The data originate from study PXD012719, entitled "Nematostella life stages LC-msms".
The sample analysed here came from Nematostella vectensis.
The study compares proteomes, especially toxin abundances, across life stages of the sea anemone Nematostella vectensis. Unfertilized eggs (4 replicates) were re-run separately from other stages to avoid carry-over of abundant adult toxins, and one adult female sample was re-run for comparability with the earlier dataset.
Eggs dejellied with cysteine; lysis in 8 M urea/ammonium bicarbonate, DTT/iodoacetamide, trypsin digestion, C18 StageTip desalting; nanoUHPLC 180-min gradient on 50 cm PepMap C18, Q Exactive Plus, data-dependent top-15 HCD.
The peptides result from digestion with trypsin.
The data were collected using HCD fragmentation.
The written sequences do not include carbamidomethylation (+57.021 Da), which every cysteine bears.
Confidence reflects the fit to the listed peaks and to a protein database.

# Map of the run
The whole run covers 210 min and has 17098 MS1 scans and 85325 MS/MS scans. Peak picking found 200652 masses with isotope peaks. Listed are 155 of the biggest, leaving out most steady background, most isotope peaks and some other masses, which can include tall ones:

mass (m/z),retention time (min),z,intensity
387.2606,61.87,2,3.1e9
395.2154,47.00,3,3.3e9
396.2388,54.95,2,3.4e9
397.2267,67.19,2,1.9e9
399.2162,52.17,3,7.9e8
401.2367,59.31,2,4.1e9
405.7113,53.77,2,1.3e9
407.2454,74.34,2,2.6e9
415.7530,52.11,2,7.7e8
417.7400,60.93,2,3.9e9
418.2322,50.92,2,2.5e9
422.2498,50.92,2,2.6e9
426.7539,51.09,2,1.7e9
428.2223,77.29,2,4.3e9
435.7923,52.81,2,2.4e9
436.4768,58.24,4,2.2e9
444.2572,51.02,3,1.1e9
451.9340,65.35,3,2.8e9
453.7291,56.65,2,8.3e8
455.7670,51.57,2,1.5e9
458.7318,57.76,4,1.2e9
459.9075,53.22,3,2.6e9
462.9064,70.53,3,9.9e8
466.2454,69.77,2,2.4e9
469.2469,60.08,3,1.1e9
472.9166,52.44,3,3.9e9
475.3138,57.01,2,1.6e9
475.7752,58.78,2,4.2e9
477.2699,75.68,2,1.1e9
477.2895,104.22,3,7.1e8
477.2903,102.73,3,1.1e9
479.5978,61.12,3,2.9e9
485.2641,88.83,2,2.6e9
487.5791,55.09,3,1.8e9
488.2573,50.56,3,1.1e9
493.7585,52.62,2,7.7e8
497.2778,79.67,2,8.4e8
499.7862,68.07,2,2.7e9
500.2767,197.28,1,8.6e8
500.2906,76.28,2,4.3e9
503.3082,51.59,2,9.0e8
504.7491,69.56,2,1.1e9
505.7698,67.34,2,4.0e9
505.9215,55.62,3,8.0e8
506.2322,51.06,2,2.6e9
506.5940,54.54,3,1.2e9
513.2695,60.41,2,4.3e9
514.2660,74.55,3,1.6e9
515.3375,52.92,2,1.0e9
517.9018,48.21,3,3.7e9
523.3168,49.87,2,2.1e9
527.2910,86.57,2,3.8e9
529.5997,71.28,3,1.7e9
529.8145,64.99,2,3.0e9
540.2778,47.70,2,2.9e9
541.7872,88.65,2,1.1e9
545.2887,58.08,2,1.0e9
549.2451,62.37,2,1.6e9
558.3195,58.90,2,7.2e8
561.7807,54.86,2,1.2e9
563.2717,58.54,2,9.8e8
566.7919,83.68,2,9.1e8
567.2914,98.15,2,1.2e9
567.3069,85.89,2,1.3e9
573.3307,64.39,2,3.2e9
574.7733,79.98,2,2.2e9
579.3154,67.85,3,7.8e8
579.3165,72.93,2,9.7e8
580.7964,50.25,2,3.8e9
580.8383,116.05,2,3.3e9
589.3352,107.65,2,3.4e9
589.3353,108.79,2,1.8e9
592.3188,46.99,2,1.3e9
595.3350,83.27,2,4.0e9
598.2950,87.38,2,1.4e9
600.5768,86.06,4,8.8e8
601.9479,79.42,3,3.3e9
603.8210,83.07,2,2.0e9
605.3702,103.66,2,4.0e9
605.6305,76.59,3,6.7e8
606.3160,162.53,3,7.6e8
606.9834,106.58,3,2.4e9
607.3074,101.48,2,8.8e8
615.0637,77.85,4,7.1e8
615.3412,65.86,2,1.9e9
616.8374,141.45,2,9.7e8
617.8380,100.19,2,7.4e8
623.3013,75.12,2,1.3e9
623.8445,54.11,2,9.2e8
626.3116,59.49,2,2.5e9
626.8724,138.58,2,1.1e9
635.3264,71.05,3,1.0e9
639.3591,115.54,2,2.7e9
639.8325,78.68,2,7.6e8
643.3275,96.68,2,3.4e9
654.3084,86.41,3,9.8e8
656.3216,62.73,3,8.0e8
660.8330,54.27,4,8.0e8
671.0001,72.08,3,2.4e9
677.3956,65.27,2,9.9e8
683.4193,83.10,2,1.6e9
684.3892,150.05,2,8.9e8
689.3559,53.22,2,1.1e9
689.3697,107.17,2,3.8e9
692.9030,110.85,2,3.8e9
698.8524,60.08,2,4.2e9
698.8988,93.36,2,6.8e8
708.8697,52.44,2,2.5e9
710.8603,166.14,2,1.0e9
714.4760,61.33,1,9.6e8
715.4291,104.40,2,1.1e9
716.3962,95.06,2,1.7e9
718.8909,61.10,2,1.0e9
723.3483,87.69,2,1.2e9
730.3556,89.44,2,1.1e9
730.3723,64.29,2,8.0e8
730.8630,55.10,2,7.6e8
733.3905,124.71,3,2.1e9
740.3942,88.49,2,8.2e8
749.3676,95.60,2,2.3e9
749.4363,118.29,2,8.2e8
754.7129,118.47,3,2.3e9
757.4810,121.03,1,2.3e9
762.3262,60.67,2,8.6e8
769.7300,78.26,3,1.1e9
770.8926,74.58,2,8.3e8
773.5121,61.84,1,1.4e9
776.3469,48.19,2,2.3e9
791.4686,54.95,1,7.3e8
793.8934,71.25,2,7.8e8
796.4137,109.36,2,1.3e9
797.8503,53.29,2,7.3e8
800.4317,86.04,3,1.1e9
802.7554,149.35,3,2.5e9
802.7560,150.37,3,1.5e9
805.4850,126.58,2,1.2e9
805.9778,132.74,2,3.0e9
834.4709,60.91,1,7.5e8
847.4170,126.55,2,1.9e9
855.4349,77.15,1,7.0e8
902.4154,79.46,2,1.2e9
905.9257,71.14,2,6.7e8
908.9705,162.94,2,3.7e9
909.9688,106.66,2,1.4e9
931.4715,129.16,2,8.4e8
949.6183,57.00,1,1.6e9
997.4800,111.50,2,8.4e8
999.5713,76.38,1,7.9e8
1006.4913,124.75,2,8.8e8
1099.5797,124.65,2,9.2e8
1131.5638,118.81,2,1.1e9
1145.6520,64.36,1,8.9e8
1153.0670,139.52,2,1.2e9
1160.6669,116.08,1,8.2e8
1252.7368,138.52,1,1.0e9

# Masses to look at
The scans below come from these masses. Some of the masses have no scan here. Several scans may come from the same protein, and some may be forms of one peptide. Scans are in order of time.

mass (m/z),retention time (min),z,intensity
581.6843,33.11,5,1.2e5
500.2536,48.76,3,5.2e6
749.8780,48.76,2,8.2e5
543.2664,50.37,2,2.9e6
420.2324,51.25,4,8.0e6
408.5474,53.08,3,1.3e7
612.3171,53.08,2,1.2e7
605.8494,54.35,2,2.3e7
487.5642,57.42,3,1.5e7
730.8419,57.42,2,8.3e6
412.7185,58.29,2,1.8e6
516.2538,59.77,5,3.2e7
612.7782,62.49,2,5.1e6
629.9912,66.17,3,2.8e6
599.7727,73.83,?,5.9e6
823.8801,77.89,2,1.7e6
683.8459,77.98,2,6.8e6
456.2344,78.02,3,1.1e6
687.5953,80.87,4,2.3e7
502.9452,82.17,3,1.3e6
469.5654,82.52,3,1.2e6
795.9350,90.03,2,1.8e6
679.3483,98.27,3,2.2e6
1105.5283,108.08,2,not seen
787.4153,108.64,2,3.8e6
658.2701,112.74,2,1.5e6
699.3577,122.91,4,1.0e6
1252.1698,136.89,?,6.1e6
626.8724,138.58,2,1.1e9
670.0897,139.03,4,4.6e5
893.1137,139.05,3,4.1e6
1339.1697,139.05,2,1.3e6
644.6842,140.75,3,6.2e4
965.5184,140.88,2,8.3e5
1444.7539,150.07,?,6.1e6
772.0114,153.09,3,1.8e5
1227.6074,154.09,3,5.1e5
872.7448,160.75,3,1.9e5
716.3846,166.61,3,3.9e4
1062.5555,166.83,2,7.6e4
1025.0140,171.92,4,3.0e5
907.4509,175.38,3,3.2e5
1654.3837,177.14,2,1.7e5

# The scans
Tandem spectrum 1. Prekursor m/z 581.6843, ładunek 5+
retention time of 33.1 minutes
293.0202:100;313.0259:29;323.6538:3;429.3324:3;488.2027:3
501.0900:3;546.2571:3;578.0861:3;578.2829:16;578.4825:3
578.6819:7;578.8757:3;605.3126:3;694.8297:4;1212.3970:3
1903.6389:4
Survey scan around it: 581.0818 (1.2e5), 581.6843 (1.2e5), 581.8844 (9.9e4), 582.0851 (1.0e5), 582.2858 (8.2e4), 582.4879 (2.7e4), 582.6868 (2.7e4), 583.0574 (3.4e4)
Sequence: no reliable match

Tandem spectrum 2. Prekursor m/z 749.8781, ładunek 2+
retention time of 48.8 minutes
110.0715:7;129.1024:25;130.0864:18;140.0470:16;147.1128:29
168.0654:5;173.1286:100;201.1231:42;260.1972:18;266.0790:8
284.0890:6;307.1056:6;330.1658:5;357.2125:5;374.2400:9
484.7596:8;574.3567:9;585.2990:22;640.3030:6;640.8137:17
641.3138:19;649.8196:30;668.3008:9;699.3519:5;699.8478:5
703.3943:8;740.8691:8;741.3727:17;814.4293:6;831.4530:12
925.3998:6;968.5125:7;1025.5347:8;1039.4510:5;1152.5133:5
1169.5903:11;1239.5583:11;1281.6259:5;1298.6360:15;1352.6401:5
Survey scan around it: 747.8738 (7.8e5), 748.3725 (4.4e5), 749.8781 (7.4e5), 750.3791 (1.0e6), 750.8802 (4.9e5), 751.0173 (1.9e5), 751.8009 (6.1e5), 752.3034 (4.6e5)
Sequence: TVEGSGHQESLNIK
Chance of being right: 0.99
Not ruled out: none close
Interpreted peaks:
- y1, 147.1128
- y2, 260.1972
- y3, 374.2400
- y5, 574.3567
- y6, 703.3943
- y7, 831.4530
- y8, 968.5125
- y8^2, 484.7596
- y9, 1025.5347
- y11, 1169.5903
- y11^2, 585.2990
- y12, 1298.6360
- y12^2, 649.8196
- y13^2, 699.3519
- b2, 201.1231
- b3, 330.1658
- b7, 668.3008
- b9, 925.3998
- b12, 1239.5583
- b13, 1352.6401
- y1-H2O, 129.1024
- y1-NH3, 130.0864
- y3-NH3, 357.2125
- y7-NH3, 814.4293
- y12-H2O^2, 640.8137
- y12-NH3^2, 641.3138
- a2, 173.1286
- a7, 640.3030
- precursor-H2O^2, 740.8691
- precursor-NH3^2, 741.3727
- imm. H, 110.0715
- y13^2 iso1, 699.8478

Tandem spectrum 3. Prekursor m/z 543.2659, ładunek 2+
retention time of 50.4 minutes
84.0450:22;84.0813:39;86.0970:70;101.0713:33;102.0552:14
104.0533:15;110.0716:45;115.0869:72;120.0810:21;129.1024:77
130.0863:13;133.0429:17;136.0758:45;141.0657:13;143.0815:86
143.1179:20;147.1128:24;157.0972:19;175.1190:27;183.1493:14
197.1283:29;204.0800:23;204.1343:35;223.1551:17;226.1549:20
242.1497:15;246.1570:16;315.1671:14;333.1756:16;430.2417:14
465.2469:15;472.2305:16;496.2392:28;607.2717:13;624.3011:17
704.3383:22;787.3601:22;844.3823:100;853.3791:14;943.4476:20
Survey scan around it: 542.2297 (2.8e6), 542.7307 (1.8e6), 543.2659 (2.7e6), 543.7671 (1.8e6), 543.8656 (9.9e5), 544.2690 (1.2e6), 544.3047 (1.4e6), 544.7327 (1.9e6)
Sequence: AAVGYQYEGK
Chance of being right: 0.99
Not ruled out: none close
Interpreted peaks:
- y1, 147.1128
- y2, 204.1343
- y3, 333.1756
- y4, 496.2392
- y5, 624.3011
- y6, 787.3601
- y7, 844.3823
- y8, 943.4476
- y8^2, 472.2305
- b2, 143.0815
- b3, 242.1497
- y1-H2O, 129.1024
- y1-NH3, 130.0863
- y3-H2O, 315.1671
- y5-NH3, 607.2717
- a2, 115.0869
- internal-VG, 157.0972
- imm. E-H2O, 84.0450
- imm. K-NH3, 84.0813
- imm. Q, 101.0713
- imm. E, 102.0552
- imm. Y, 136.0758

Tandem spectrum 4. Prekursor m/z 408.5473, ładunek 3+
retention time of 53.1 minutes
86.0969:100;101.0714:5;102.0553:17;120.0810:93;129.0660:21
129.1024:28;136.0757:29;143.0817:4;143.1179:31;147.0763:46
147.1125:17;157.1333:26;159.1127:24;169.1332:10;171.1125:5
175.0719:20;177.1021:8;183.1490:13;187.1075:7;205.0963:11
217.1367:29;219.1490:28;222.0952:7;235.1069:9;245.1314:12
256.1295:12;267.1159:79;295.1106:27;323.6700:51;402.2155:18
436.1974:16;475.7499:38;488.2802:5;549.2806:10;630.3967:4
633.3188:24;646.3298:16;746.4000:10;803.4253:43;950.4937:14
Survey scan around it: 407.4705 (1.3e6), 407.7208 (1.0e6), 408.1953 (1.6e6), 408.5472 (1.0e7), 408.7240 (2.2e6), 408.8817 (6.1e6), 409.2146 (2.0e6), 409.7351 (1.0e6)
Sequence: SSVFGLDENKK
Chance of being right: 0.99
Not ruled out: none close
Interpreted peaks:
- y1, 147.1125
- y5, 633.3188
- y6, 746.4000
- y7, 803.4253
- y7^2, 402.2155
- y8, 950.4937
- y8^2, 475.7499
- b2, 175.0719
- y1-H2O, 129.1024
- b3-H2O, 256.1295
- a2, 147.0763
- internal-GL-CO, 143.1179
- internal-SV-CO, 159.1127
- internal-GL, 171.1125
- internal-FG-CO, 177.1021
- internal-SV, 187.1075
- internal-FG, 205.0963
- imm. L/I, 86.0969
- imm. E, 102.0553
- imm. F, 120.0810

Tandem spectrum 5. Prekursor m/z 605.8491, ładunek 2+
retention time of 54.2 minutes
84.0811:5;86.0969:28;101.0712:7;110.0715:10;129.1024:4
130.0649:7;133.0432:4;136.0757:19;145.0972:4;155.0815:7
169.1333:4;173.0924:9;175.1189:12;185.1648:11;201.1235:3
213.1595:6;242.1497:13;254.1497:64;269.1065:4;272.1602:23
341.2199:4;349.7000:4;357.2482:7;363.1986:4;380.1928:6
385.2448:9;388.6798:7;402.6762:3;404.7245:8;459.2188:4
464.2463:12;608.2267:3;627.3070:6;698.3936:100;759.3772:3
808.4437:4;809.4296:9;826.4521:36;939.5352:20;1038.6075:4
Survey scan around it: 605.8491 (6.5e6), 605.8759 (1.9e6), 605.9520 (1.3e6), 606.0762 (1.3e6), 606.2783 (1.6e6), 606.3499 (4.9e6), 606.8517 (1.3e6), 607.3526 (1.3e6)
Sequence: ATVIQPNQAIR
Chance of being right: 0.99
Not ruled out: none close
Interpreted peaks:
- y1, 175.1189
- y6, 698.3936
- y6^2, 349.7000
- y7, 826.4521
- y8, 939.5352
- y9, 1038.6075
- b2, 173.0924
- b3, 272.1602
- b4, 385.2448
- y7-NH3, 809.4296
- b2-H2O, 155.0815
- b3-H2O, 254.1497
- a2, 145.0972
- a4, 357.2482
- internal-VI-CO, 185.1648
- internal-TV, 201.1235
- internal-VI, 213.1595
- internal-IQ, 242.1497
- internal-VIQ, 341.2199
- imm. L/I, 86.0969
- imm. Q, 101.0712

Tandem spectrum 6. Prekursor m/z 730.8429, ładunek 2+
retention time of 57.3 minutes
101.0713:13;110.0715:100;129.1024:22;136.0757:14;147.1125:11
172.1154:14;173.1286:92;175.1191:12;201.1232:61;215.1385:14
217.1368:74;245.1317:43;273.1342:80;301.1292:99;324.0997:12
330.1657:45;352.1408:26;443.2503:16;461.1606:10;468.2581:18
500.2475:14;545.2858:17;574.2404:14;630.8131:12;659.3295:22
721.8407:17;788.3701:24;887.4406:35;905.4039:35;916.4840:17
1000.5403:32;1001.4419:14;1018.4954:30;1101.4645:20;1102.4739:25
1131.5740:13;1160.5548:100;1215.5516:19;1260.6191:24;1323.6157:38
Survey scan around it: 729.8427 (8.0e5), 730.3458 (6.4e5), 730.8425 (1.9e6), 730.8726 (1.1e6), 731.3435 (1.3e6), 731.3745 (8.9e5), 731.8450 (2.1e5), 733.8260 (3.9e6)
Sequence: HYCIVENPCLR
Chance of being right: 0.99
Not ruled out: none close
Interpreted peaks:
- y1, 175.1191
- y4, 545.2858
- y5, 659.3295
- y5^2, 330.1657
- y6, 788.3701
- y7, 887.4406
- y9, 1160.5548
- y10, 1323.6157
- b2, 301.1292
- b3, 461.1606
- b4, 574.2404
- a2, 273.1342
- precursor-H2O^2, 721.8407
- internal-YC, 324.0997
- imm. H, 110.0715
- imm. Y, 136.0757

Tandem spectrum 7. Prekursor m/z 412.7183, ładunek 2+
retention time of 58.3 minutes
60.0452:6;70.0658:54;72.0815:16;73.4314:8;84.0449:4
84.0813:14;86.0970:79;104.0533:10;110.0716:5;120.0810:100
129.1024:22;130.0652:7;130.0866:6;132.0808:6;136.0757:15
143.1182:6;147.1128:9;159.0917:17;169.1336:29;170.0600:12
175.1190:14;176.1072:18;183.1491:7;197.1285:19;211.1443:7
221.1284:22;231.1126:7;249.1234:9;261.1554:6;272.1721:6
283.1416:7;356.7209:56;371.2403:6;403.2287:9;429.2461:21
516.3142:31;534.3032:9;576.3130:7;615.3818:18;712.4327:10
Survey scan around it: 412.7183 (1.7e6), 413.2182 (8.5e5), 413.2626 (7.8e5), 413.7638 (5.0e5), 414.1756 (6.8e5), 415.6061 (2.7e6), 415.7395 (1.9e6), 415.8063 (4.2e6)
Sequence: FTFPANK
Chance of being right: 0.98
Not ruled out: none close
Interpreted peaks:
- y1, 147.1128
- y2, 261.1554
- y4, 429.2461
- y5, 576.3130
- b2, 249.1234
- y1-H2O, 129.1024
- y1-NH3, 130.0866
- b2-H2O, 231.1126
- a2, 221.1284
- internal-PAN, 283.1416
- imm. P, 70.0658
- imm. K-NH3, 84.0813
- imm. F, 120.0810
Probably mixed in: IPVIVER (2+, m/z 413.26): y1 175.1190, b2 211.1443, y3 403.2287, y4 516.3142, y5 615.3818, y6 712.4327

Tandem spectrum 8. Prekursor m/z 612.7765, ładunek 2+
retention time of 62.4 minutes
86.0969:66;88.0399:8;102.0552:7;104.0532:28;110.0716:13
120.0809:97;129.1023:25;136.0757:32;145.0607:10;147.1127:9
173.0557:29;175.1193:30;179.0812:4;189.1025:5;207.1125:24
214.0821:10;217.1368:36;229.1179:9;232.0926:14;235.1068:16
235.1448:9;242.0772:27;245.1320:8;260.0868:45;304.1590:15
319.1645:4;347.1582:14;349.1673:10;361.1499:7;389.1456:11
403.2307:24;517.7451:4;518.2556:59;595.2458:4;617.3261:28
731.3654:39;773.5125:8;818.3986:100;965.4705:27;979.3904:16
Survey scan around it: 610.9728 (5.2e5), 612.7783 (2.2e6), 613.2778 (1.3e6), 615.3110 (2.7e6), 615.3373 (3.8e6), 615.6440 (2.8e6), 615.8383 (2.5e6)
Sequence: DGSFSNVDVER
Chance of being right: 0.99
Not ruled out: none close
Interpreted peaks:
- y1, 175.1193
- y2, 304.1590
- y3, 403.2307
- y4, 518.2556
- y5, 617.3261
- y6, 731.3654
- y7, 818.3986
- y8, 965.4705
- b2, 173.0557
- b3, 260.0868
- y9-H2O^2, 517.7451
- b3-H2O, 242.0772
- b4-H2O, 389.1456
- a1, 88.0399
- a2, 145.0607
- a3, 232.0926
- internal-SF-CO, 207.1125
- internal-VE, 229.1179
- internal-SF, 235.1068
- imm. E, 102.0552
- imm. F, 120.0809

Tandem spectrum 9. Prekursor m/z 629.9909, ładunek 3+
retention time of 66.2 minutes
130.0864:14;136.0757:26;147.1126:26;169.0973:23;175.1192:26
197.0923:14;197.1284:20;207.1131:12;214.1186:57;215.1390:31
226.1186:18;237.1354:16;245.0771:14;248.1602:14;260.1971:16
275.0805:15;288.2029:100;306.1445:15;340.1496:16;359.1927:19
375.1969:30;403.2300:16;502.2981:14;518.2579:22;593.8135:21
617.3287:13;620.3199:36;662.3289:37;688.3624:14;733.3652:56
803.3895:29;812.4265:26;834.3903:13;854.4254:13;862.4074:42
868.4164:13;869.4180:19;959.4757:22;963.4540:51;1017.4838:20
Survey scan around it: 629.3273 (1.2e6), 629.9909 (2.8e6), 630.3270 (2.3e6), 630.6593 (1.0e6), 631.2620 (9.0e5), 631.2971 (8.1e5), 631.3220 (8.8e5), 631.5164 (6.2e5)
Sequence: VNDQVQKTIQEFHSSK
Chance of being right: 0.60
Not ruled out: none close
Interpreted peaks:
- y1, 147.1126
- y7, 862.4074
- b2, 214.1186
- b7, 812.4265
- y1-NH3, 130.0864
- y10-H2O^2, 593.8135
- b2-NH3, 197.0923
- internal-IQEF, 518.2579

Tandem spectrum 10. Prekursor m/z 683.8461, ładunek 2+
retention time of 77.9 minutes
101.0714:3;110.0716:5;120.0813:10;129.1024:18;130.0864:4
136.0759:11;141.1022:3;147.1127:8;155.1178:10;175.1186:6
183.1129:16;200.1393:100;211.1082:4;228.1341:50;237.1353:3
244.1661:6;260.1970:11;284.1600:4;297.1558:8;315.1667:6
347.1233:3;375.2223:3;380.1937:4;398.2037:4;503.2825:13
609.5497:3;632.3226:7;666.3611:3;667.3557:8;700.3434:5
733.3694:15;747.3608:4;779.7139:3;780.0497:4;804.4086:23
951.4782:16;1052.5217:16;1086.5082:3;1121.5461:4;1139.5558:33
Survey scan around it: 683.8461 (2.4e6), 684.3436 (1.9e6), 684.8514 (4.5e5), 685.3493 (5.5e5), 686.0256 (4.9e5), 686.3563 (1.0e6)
Sequence: NLSTFATEGADLK
Chance of being right: 0.99
Not ruled out: none close
Interpreted peaks:
- y1, 147.1127
- y2, 260.1970
- y3, 375.2223
- y5, 503.2825
- y6, 632.3226
- y7, 733.3694
- y8, 804.4086
- y9, 951.4782
- y10, 1052.5217
- y11, 1139.5558
- b2, 228.1341
- b3, 315.1667
- y1-H2O, 129.1024
- y1-NH3, 130.0864
- y11-H2O, 1121.5461
- b2-NH3, 211.1082
- b3-H2O, 297.1558
- b4-H2O, 398.2037
- a2, 200.1393
- imm. F, 120.0813

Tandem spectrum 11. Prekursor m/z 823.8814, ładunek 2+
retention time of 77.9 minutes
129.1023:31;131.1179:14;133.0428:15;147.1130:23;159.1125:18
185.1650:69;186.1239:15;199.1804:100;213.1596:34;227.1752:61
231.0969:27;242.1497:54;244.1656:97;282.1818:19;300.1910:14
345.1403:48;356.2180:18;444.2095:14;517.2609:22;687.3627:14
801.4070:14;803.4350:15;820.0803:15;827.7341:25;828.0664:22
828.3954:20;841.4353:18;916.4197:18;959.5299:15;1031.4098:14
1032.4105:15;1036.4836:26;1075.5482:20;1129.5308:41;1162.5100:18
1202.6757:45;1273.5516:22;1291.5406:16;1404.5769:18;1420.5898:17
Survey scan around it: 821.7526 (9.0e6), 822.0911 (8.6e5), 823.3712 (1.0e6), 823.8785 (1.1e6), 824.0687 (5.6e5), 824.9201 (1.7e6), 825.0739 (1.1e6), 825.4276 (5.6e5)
Sequence: LLEEDMDNGLSADPK
Chance of being right: 0.99
Not ruled out: none close
Interpreted peaks:
- y1, 147.1130
- y2, 244.1656
- y5, 517.2609
- y7, 687.3627
- y8, 801.4070
- y11, 1162.5100
- y12, 1291.5406
- y13, 1420.5898
- b2, 227.1752
- b3, 356.2180
- y1-H2O, 129.1023
- y12-H2O, 1273.5516
- a2, 199.1804

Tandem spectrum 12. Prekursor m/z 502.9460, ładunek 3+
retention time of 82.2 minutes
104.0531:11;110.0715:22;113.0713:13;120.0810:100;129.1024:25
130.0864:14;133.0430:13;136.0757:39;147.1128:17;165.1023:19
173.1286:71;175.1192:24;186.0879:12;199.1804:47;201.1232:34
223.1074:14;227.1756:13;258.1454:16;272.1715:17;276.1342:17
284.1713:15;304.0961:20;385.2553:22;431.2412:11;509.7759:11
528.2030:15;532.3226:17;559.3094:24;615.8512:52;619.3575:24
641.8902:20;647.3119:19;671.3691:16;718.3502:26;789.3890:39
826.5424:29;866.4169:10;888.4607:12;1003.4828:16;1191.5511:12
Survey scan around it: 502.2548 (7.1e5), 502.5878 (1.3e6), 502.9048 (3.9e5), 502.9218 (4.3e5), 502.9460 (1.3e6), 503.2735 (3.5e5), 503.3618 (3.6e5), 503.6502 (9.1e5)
Sequence: FQIVNFSERPLR as its M+1 isotope
Chance of being right: 0.90
Not ruled out: none close
Interpreted peaks:
- y1, 175.1192
- y3, 385.2553
- y8^2, 509.7759
- y9^2, 559.3094
- y10^2, 615.8512
- b2, 276.1342
- y11-NH3^2, 671.3691
- imm. F, 120.0810

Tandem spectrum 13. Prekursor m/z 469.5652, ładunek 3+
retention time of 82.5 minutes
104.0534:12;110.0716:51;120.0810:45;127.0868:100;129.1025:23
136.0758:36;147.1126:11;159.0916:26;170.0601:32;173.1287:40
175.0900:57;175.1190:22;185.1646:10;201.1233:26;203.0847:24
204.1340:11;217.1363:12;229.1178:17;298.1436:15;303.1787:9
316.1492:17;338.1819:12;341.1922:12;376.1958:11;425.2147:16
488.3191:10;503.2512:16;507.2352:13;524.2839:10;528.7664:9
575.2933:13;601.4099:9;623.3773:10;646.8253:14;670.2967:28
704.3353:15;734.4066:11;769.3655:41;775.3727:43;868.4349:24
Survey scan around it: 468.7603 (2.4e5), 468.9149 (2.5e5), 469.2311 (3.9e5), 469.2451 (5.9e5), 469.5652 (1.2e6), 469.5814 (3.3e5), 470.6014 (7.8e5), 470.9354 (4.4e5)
Sequence: AMIDSIAESFHGK as its M+1 isotope
Chance of being right: 0.99
Not ruled out: none close
Interpreted peaks:
- y1, 147.1126
- y2, 204.1340
- y3, 341.1922
- y5, 575.2933
- y6, 704.3353
- y7, 775.3727
- b2, 203.0847
- y1-H2O, 129.1025
- a2, 175.0900
- internal-IDS, 316.1492
- imm. M, 104.0534
- imm. H, 110.0716
- imm. F, 120.0810

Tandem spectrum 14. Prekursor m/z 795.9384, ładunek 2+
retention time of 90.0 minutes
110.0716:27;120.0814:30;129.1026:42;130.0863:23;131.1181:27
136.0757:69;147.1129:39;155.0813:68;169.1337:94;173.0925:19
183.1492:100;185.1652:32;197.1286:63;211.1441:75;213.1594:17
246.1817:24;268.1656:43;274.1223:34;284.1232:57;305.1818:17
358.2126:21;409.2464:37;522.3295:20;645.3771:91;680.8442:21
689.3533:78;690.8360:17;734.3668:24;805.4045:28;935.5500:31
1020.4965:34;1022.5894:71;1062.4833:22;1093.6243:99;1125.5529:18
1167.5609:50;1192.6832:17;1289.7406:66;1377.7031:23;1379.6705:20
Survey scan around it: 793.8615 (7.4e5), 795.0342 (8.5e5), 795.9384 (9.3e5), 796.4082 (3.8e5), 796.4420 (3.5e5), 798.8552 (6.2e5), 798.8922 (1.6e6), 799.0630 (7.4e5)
Sequence: ATEPVASSNVLLYVK
Chance of being right: 0.99
Not ruled out: none close
Interpreted peaks:
- y1, 147.1129
- y2, 246.1817
- y3, 409.2464
- y4, 522.3295
- y8, 935.5500
- y9, 1022.5894
- y10, 1093.6243
- y11, 1192.6832
- y12, 1289.7406
- y12^2, 645.3771
- b2, 173.0925
- y1-H2O, 129.1026
- y1-NH3, 130.0863
- b2-H2O, 155.0813
- b3-H2O, 284.1232
- internal-PV-CO, 169.1337
- internal-VL-CO, 185.1652
- internal-PV, 197.1286
- internal-VL, 213.1594
- internal-PVA, 268.1656
- imm. Y, 136.0757

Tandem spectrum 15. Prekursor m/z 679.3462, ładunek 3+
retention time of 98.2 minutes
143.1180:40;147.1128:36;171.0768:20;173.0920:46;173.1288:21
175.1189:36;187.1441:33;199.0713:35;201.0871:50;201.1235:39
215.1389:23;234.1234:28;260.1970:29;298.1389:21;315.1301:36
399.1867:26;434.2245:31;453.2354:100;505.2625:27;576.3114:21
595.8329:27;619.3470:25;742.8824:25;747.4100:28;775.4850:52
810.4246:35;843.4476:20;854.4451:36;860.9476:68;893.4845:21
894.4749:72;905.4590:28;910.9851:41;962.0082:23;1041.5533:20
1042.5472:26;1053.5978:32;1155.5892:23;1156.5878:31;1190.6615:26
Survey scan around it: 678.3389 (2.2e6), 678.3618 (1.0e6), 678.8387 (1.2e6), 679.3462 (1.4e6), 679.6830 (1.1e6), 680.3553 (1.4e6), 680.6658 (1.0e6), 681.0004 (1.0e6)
Sequence: ESVTDNSIHFTTTPFVIK
Chance of being right: 0.90
Not ruled out: none close
Interpreted peaks:
- y1, 147.1128
- y2, 260.1970
- y9, 1053.5978
- y10, 1190.6615
- y10^2, 595.8329
- y14^2, 810.4246
- y15^2, 860.9476
- b2-H2O, 199.0713
- b3-H2O, 298.1389
- b4-H2O, 399.1867

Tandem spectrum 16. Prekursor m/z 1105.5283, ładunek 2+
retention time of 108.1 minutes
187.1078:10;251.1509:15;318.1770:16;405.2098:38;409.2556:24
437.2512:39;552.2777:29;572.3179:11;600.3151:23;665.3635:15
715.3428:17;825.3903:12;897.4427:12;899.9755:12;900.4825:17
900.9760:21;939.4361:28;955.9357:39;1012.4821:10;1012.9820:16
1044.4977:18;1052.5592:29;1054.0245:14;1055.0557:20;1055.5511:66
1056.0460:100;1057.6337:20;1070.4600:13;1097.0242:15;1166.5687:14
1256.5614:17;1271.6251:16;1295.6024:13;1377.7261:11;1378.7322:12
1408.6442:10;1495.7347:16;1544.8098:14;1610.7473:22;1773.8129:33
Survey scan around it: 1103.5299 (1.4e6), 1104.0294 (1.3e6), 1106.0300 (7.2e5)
Sequence: SVLHYDSLENINCLFSGNK
Chance of being right: 0.99
Not ruled out: none close
Interpreted peaks:
- y3, 318.1770
- y4, 405.2098
- y5, 552.2777
- y6, 665.3635
- y7, 825.3903
- y8, 939.4361
- y10, 1166.5687
- y11, 1295.6024
- y13, 1495.7347
- y14, 1610.7473
- y15, 1773.8129
- y16^2, 955.9357
- y17^2, 1012.4821
- b2, 187.1078
- b4, 437.2512
- b5, 600.3151
- b6, 715.3428
- b9, 1044.4977
- b11, 1271.6251
- b8-H2O, 897.4427
- a4, 409.2556
- a5, 572.3179
- precursor-NH3^2, 1097.0242
- internal-LH, 251.1509
- y17^2 iso1, 1012.9820

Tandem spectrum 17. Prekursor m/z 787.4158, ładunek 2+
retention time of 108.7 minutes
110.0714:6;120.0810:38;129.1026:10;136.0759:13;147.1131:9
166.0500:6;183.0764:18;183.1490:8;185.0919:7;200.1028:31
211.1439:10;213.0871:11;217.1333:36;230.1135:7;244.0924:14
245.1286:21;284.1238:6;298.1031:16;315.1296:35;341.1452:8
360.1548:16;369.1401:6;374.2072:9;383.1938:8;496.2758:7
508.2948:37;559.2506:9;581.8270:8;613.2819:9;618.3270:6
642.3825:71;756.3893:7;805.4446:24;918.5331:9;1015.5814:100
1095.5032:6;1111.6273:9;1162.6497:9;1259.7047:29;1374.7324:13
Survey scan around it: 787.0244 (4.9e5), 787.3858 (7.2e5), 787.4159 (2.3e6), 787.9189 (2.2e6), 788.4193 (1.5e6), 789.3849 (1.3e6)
Sequence: AQDPFPLYPGEVLK
Chance of being right: 0.99
Not ruled out: none close
Interpreted peaks:
- y1, 147.1131
- y6, 642.3825
- y7, 805.4446
- y8, 918.5331
- y9, 1015.5814
- y9^2, 508.2948
- y10, 1162.6497
- y10^2, 581.8270
- y11, 1259.7047
- y12, 1374.7324
- b2, 200.1028
- b3, 315.1296
- b5, 559.2506
- y1-H2O, 129.1026
- b2-NH3, 183.0764
- b3-NH3, 298.1031
- internal-PL-CO, 183.1490
- internal-DP-CO, 185.0919
- internal-PL, 211.1439
- internal-DP, 213.0871
- internal-PF-CO, 217.1333
- internal-QD, 244.0924
- internal-PF, 245.1286
- internal-PGE, 284.1238
- internal-QDP, 341.1452
- internal-DPF, 360.1548
- internal-PLY, 374.2072
- internal-PGEV, 383.1938
- internal-PGEVL, 496.2758
- internal-PFPLY, 618.3270
- imm. F, 120.0810
- imm. Y, 136.0759

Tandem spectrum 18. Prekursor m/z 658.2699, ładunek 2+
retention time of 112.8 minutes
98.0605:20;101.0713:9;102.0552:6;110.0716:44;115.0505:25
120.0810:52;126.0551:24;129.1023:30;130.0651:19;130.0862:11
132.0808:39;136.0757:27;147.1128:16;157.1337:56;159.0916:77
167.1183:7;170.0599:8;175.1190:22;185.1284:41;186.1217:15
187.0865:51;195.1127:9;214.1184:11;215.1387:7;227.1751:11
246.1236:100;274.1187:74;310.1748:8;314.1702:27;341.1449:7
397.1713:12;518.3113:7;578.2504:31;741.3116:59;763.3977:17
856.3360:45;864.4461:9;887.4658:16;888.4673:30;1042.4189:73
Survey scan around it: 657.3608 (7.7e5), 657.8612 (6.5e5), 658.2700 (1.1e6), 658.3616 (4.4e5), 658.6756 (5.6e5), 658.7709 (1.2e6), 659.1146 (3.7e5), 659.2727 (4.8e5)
Sequence: SWWDYGCWR
Chance of being right: 0.99
Not ruled out: none close
Interpreted peaks:
- y1, 175.1190
- y4, 578.2504
- y5, 741.3116
- y6, 856.3360
- y7, 1042.4189
- b2, 274.1187
- a2, 246.1236
- imm. Y, 136.0757
- imm. W, 159.0916

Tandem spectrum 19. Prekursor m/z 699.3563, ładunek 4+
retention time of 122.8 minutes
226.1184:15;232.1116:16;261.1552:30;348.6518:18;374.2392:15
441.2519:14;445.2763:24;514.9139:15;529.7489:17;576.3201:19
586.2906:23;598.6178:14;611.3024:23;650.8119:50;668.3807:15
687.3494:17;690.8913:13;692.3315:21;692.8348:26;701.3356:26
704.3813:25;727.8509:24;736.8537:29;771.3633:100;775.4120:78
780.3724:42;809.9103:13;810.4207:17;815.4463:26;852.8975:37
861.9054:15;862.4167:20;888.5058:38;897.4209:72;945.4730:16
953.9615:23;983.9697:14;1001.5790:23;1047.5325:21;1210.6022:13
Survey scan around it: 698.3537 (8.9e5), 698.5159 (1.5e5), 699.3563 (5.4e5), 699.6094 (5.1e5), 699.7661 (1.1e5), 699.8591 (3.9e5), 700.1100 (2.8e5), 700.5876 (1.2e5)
Sequence: HWNAGGHALNIETASYALLAQMALNK
Chance of being right: 0.99
Not ruled out: none close
Interpreted peaks:
- y2, 261.1552
- y3, 374.2392
- y4, 445.2763
- y5, 576.3201
- y6, 704.3813
- y7, 775.4120
- y9, 1001.5790
- b10^2, 529.7489
- b11^2, 586.2906
- b12^2, 650.8119
- b13^2, 701.3356
- b14^2, 736.8537
- b15^2, 780.3724
- b16^2, 861.9054
- b17^2, 897.4209
- b17^3, 598.6178
- b18^2, 953.9615
- y6-NH3, 687.3494
- b13-H2O^2, 692.3315
- b14-H2O^2, 727.8509
- b15-H2O^2, 771.3633
- b16-H2O^2, 852.8975
- b13-H2O^2 iso1, 692.8348

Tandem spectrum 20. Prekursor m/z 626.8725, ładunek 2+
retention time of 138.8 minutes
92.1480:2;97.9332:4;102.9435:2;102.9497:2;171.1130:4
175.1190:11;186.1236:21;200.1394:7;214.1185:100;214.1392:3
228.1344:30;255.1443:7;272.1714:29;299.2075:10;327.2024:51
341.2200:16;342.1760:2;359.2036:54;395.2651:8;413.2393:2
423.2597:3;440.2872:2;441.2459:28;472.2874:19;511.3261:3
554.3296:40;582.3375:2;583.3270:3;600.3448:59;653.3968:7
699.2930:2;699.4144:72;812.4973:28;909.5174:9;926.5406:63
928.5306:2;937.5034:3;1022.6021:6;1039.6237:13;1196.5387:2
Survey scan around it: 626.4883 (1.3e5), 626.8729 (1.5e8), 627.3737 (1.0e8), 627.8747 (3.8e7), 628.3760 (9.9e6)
Sequence: not identified

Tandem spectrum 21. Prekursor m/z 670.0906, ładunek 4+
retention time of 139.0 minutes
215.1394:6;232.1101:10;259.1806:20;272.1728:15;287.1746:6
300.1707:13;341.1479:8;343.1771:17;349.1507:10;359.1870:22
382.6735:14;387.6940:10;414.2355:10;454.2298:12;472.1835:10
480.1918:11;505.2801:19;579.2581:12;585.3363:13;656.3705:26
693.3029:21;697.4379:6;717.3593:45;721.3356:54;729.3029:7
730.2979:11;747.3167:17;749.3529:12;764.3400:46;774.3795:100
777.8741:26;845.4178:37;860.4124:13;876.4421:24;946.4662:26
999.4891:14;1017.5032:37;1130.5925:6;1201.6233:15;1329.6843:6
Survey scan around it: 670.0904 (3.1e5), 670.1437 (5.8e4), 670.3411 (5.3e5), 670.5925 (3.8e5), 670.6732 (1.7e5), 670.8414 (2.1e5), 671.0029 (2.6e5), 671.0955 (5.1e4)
Sequence: FSNMVNAIGAETIQAIATAGPDMQVK
Chance of being right: 0.99
Not ruled out: none close
Interpreted peaks:
- y4, 505.2801
- y6, 717.3593
- y6^2, 359.1870
- y7, 774.3795
- y7^2, 387.6940
- y8, 845.4178
- y9, 946.4662
- y10, 1017.5032
- y11, 1130.5925
- y12, 1201.6233
- y13, 1329.6843
- b3, 349.1507
- b4, 480.1918
- b5, 579.2581
- b6, 693.3029
- b7, 764.3400
- y10-H2O, 999.4891
- b7-NH3, 747.3167
- internal-TI, 215.1394
- internal-AGPD, 341.1479
- internal-TIQA, 414.2355
- internal-PDMQ, 472.1835

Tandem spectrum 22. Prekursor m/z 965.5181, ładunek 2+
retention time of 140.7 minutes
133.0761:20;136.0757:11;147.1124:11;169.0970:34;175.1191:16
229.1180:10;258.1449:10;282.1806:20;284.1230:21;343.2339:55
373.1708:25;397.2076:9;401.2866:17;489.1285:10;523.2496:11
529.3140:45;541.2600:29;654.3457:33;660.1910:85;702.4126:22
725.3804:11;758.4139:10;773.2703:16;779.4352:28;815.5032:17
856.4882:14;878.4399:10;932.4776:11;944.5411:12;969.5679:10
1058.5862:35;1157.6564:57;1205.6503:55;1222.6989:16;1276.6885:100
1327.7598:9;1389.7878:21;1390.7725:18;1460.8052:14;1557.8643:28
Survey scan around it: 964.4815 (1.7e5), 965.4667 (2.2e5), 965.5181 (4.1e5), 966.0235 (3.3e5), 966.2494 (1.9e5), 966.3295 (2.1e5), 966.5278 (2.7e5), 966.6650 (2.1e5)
Sequence: SGIDPAIAFNELSVDLIR
Chance of being right: 0.99
Not ruled out: none close
Interpreted peaks:
- y1, 175.1191
- y3, 401.2866
- y6, 702.4126
- y7, 815.5032
- y8, 944.5411
- y9, 1058.5862
- y10, 1205.6503
- y11, 1276.6885
- y13, 1460.8052
- y14, 1557.8643
- y14^2, 779.4352
- b3, 258.1449
- b4, 373.1708
- b6, 541.2600
- b7, 654.3457
- b8, 725.3804
- b6-H2O, 523.2496
- internal-PA, 169.0970
- internal-ID, 229.1180
- internal-PAI, 282.1806
- internal-DPA, 284.1230
- internal-IDPA, 397.2076

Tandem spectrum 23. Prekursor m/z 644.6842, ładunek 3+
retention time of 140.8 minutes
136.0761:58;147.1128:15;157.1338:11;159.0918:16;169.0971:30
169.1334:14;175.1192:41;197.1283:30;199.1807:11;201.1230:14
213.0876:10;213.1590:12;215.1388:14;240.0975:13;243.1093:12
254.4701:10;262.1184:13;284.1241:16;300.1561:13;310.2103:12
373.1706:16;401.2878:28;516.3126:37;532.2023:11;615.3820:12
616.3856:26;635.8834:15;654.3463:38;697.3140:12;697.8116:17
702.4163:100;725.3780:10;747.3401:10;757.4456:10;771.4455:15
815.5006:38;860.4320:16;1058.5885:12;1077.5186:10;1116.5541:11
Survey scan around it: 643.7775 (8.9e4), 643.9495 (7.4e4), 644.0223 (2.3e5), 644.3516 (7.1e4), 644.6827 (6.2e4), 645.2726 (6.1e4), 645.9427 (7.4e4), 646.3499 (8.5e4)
Sequence: SGIDPAIAFNELSVDLIR as its M+2 isotope
Chance of being right: 0.99
Not ruled out: none close
Interpreted peaks:
- y1, 175.1192
- y3, 401.2878
- y4, 516.3126
- y5, 615.3820
- y6, 702.4163
- y7, 815.5006
- y9, 1058.5885
- b4, 373.1706
- b7, 654.3463
- b8, 725.3780
- internal-PA, 169.0971
- internal-LS, 201.1230
- internal-DP, 213.0876
- internal-FN, 262.1184
- internal-DPA, 284.1241
- y5 iso1, 616.3856

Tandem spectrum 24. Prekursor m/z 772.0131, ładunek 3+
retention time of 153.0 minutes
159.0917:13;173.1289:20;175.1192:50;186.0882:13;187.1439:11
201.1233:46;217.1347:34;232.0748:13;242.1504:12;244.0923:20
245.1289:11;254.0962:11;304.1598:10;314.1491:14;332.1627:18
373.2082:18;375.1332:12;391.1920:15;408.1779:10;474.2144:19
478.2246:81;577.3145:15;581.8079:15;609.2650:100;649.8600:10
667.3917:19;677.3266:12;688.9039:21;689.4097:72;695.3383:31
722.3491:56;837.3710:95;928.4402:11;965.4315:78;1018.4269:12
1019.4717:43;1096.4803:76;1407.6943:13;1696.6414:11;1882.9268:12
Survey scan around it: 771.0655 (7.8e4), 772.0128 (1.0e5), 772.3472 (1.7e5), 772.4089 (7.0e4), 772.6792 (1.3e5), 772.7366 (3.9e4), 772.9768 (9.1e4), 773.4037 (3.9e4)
Sequence: VTPFSYYCSIMQDIMSSER
Chance of being right: 0.99
Not ruled out: none close
Interpreted peaks:
- y1, 175.1192
- y2, 304.1598
- y3, 391.1920
- y4, 478.2246
- y5, 609.2650
- y6, 722.3491
- y7, 837.3710
- y8, 965.4315
- y9, 1096.4803
- b2, 201.1233
- b6, 695.3383
- b8, 1018.4269
- y8-H2O^2, 474.2144
- b6-H2O, 677.3266
- a2, 173.1289
- internal-PF-CO, 217.1347
- internal-QD, 244.0923
- internal-PF, 245.1289
- internal-PFS-H2O, 314.1491
- internal-PFS, 332.1627
- internal-MQD, 375.1332

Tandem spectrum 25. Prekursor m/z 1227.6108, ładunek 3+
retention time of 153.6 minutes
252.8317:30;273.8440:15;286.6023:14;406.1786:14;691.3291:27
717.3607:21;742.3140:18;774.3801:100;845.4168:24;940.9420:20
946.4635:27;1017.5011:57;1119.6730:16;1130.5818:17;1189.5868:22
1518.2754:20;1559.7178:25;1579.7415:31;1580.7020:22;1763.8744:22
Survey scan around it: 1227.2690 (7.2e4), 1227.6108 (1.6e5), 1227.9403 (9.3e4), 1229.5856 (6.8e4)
Sequence: EMAAIETEKFSNMVNAIGAETIQAIATAGPDMQVK as its M+1 isotope
Chance of being right: 0.55
Not ruled out: none close
Interpreted peaks:
- y6, 717.3607
- y7, 774.3801
- y8, 845.4168
- y9, 946.4635
- y10, 1017.5011
- y11, 1130.5818
- b31-NH3^2, 1579.7415

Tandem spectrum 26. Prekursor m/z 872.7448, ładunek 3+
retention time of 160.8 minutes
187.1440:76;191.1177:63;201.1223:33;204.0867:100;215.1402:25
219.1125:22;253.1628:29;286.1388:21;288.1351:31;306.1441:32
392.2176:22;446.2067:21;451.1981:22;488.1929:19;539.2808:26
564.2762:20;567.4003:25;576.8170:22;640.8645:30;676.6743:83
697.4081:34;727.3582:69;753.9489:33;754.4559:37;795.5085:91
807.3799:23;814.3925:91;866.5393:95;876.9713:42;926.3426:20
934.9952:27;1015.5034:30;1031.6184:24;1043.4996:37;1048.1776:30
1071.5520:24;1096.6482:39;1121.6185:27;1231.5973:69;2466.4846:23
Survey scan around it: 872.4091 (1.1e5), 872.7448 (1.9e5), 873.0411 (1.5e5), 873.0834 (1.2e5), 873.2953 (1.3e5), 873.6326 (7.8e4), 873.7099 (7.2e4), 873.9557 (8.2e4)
Sequence: unknown

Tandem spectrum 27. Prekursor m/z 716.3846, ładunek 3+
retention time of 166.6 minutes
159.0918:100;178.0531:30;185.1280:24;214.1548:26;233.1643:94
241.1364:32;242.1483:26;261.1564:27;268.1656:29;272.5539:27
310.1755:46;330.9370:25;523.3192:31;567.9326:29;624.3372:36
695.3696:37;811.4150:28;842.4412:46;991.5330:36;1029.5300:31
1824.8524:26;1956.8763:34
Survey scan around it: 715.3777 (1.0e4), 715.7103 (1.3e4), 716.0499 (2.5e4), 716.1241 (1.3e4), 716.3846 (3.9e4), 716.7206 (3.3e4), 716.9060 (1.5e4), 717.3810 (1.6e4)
Sequence: LFPGLALAYATWFAASGVYK as its M+1 isotope
Chance of being right: 0.90
Not ruled out: none close
Interpreted peaks:
- y2, 310.1755
- y6, 624.3372
- y7, 695.3696
- y8, 842.4412
- b2, 261.1564
- a2, 233.1643
- internal-LA, 185.1280
- internal-GLA, 242.1483
- internal-PGL, 268.1656
- internal-PGLALA, 523.3192
- imm. W, 159.0918

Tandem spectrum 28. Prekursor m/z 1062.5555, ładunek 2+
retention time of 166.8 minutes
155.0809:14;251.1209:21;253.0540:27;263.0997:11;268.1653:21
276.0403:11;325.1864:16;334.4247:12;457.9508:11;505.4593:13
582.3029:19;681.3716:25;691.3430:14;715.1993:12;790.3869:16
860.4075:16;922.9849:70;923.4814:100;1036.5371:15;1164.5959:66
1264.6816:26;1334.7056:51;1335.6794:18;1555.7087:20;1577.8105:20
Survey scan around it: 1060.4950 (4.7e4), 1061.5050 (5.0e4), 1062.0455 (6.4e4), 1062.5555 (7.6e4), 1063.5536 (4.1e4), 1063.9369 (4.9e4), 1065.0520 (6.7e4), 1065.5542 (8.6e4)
Sequence: MFPGLGWAVGAFVVACALEK as its M+1 isotope
Chance of being right: 0.90
Not ruled out: none close
Interpreted peaks:
- y6, 691.3430
- y9, 1036.5371
- y11, 1164.5959
- y13, 1334.7056
- y15, 1577.8105
- y18^2, 922.9849
- b8, 860.4075
- a2, 251.1209
- internal-PG, 155.0809
- internal-PGL, 268.1653
- internal-PGLG, 325.1864
- internal-PGLGWA, 582.3029
- y18^2 iso1, 923.4814

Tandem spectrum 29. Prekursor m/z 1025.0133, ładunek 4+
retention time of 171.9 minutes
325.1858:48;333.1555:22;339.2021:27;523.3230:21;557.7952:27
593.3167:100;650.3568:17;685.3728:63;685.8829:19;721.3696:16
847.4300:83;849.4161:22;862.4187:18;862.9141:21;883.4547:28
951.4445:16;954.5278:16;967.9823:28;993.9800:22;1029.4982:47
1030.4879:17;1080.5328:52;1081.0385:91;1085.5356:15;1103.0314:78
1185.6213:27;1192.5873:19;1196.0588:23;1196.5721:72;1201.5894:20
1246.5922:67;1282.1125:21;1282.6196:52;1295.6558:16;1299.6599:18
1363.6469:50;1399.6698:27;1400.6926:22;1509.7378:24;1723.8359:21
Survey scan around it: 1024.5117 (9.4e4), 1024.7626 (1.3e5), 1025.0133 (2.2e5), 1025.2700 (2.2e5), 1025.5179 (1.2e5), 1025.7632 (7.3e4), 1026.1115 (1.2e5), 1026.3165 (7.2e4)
Sequence: SQQDKLFPGLALAYATWFAASGVYKEFLNQSENWSK as its M+2 isotope
Chance of being right: 0.90
Not ruled out: none close
Interpreted peaks:
- y12, 1509.7378
- y17^2, 993.9800
- y18^2, 1029.4982
- y19^2, 1103.0314
- y20^2, 1196.0588
- y21^2, 1246.5922
- y22^2, 1282.1125
- y23^2, 1363.6469
- b7, 847.4300
- b10^2, 557.7952
- b11, 1185.6213
- b11^2, 593.3167
- b13^2, 685.3728
- internal-PGLA, 339.2021
- internal-PGLALA, 523.3230
- y22^2 iso1, 1282.6196

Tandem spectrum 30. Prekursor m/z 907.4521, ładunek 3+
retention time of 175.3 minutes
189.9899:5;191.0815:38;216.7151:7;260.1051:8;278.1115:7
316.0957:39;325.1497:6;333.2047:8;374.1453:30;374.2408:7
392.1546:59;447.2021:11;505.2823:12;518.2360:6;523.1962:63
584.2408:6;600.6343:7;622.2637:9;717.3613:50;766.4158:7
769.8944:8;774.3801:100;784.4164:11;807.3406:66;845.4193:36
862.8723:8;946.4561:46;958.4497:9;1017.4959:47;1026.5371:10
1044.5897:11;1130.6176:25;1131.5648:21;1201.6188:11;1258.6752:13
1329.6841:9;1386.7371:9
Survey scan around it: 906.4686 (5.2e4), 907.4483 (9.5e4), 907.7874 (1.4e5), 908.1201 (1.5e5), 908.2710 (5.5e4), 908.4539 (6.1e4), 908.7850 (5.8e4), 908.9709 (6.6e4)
Relative to scan 21, the neutral mass is about 43.00 Da heavier. Recurring here: that scan's y4, y6, y7, y8, y9, y10, y12 and y13. Moved by the same mass: that scan's b3 to 392.1546, b4 to 523.1962, b5 to 622.2637, b7 to 807.3406.
Sequence: [Carbamyl]-FSNMVNAIGAETIQAIATAGPDMQVK
Chance of being right: 0.90
Not ruled out: none close
Interpreted peaks:
- y3, 374.2408
- y4, 505.2823
- y6, 717.3613
- y7, 774.3801
- y8, 845.4193
- y9, 946.4561
- y10, 1017.4959
- y12, 1201.6188
- y13, 1329.6841
- b1, 191.0815
- b2, 278.1115
- b3, 392.1546
- b4, 523.1962
- b5, 622.2637
- b7, 807.3406
- b2-H2O, 260.1051
- b3-H2O, 374.1453

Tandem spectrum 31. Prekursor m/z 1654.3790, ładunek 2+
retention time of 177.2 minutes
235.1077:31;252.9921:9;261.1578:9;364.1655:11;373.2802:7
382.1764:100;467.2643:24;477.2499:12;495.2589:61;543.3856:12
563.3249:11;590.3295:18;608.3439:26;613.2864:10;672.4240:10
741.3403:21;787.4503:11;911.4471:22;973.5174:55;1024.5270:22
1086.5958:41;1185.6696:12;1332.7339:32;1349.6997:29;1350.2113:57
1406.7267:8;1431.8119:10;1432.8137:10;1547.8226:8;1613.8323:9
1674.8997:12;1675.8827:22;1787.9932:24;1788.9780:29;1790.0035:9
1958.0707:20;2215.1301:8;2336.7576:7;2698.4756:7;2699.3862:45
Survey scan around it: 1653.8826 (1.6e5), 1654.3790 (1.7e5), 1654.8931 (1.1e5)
Sequence: SFFLLPGESLEQ[Deamidated]GIIQDVFVLGEDEGLILK as its M+1 isotope
Chance of being right: 0.70
Not ruled out: SFFLLPGESLEQGIIQ[Deamidated]DVFVLGEDEGLILK as its M+1 isotope (prob. 0.20)
Interpreted peaks for the leading candidate:
- y3, 373.2802
- y5, 543.3856
- y6, 672.4240
- y7, 787.4503
- y9, 973.5174
- y10, 1086.5958
- y11, 1185.6696
- y12, 1332.7339
- y13, 1431.8119
- y15, 1674.8997
- y16, 1787.9932
- y18, 1958.0707
- y25, 2699.3862
- y25^2, 1350.2113
- y26^2, 1406.7267
- b2, 235.1077
- b3, 382.1764
- b4, 495.2589
- b5, 608.3439
- b3-H2O, 364.1655
- b4-H2O, 477.2499
- b5-H2O, 590.3295
- a4, 467.2643
- internal-FL, 261.1578
- y13 iso1, 1432.8137

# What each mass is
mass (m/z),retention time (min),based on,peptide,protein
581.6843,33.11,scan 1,unlabelled,-
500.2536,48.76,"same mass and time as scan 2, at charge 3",TVEGSGHQESLNIK,SH3 domain-containing protein (A7RF47)
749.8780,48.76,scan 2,TVEGSGHQESLNIK,SH3 domain-containing protein (A7RF47)
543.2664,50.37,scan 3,AAVGYQYEGK,SH3 domain-containing protein (A7RF47)
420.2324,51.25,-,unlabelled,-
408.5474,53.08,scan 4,SSVFGLDENKK,Major vault protein (A7SJL4)
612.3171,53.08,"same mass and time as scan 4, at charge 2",SSVFGLDENKK,Major vault protein (A7SJL4)
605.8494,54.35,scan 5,ATVIQPNQAIR,Major vault protein (A7SJL4)
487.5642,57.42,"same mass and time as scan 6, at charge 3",HYCIVENPCLR,Major vault protein (A7SJL4)
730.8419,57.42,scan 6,HYCIVENPCLR,Major vault protein (A7SJL4)
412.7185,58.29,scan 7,FTFPANK,Major vault protein (A7SJL4)
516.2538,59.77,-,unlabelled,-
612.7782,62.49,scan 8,DGSFSNVDVER,JmjC domain-containing protein (A7SGD8)
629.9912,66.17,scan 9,VNDQVQKTIQEFHSSK (uncertain),"DJ-1/PfpI domain-containing protein (A7T5R8), if the peptide is right"
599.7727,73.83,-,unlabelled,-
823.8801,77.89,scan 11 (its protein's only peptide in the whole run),LLEEDMDNGLSADPK,Phosphotransferase (A7TC96) (rests on one peptide)
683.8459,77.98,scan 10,NLSTFATEGADLK,DJ-1/PfpI domain-containing protein (A7T5R8)
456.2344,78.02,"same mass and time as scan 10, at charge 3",NLSTFATEGADLK,DJ-1/PfpI domain-containing protein (A7T5R8)
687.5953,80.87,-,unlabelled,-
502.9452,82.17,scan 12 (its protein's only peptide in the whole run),FQIVNFSERPLR as its M+1 isotope,Centrosomal protein of 192 kDa (A7SP28) (rests on one peptide)
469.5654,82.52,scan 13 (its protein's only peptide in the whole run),AMIDSIAESFHGK as its M+1 isotope,Mab-21-like HhH/H2TH-like domain-containing protein (A7RP02) (rests on one peptide)
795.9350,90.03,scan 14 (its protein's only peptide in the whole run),ATEPVASSNVLLYVK,Uncharacterized protein (A7RN44) (rests on one peptide)
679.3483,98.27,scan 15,ESVTDNSIHFTTTPFVIK,NvC3-1
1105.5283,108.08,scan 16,SVLHYDSLENINCLFSGNK,JmjC domain-containing protein (A7SGD8)
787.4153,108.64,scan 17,AQDPFPLYPGEVLK,Major vault protein (A7SJL4)
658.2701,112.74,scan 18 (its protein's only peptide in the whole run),SWWDYGCWR,SEA domain-containing protein (A7SRT5) (rests on one peptide)
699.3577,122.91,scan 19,HWNAGGHALNIETASYALLAQMALNK,NvC3-1
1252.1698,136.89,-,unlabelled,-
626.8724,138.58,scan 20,unlabelled,-
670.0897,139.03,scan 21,FSNMVNAIGAETIQAIATAGPDMQVK,Major vault protein (A7SJL4)
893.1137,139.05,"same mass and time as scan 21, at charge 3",FSNMVNAIGAETIQAIATAGPDMQVK,Major vault protein (A7SJL4)
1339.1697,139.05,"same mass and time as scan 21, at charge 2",FSNMVNAIGAETIQAIATAGPDMQVK,Major vault protein (A7SJL4)
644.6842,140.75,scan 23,SGIDPAIAFNELSVDLIR as its M+2 isotope,Acyl-coenzyme A oxidase (A7SI32)
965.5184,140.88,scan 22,SGIDPAIAFNELSVDLIR,Acyl-coenzyme A oxidase (A7SI32)
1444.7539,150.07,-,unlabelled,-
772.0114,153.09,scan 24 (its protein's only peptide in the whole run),VTPFSYYCSIMQDIMSSER,Protein FAM91A1 (A7RMC1) (rests on one peptide)
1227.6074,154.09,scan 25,EMAAIETEKFSNMVNAIGAETIQAIATAGPDMQVK as its M+1 isotope (uncertain),"Major vault protein (A7SJL4), if the peptide is right"
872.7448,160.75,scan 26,unlabelled,-
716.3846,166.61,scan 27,LFPGLALAYATWFAASGVYK as its M+1 isotope,Acyl-coenzyme A oxidase (A7SI32)
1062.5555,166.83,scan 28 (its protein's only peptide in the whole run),MFPGLGWAVGAFVVACALEK as its M+1 isotope,NADH dehydrogenase [ubiquinone] 1 beta subcomplex subunit 3 (A7S298) (rests on one peptide)
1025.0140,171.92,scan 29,SQQDKLFPGLALAYATWFAASGVYKEFLNQSENWSK as its M+2 isotope,Acyl-coenzyme A oxidase (A7SI32)
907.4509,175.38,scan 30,[Carbamyl]-FSNMVNAIGAETIQAIATAGPDMQVK,Major vault protein (A7SJL4)
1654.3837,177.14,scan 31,SFFLLPGESLEQ[Deamidated]GIIQDVFVLGEDEGLILK as its M+1 isotope (uncertain),Major vault protein (A7SJL4)

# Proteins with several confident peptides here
- Scans 2 and 3: 2 peptides of SH3 domain-containing protein (NEMVEDRAFT_v1g79346, A7RF47). These scans cover residues 40-53 and 132-141 of its 534 residues.
- Scans 4, 5, 6, 7, 17, 21, 30 and 31: 7 peptides of Major vault protein (NEMVEDRAFT_v1g190506, A7SJL4). These scans cover residues 61-71, 97-110, 169-179, 311-340, 605-615, 620-626 and 789-814 of its 850 residues. Scan 25 may belong here too.
- Scans 8 and 16: 2 peptides of JmjC domain-containing protein (NEMVEDRAFT_v1g245101, A7SGD8). These scans cover residues 166-184 and 203-213 of its 403 residues.
- Scans 15 and 19: 2 peptides of Complement component C3 (NvC3-1, B9X080). These scans cover residues 333-350 and 1234-1259 of its 1708 residues.
- Scans 22, 23, 27 and 29: 3 peptides of Acyl-coenzyme A oxidase (NEMVEDRAFT_v1g170851, A7SI32). These scans cover residues 329-364 and 505-522 of its 662 residues.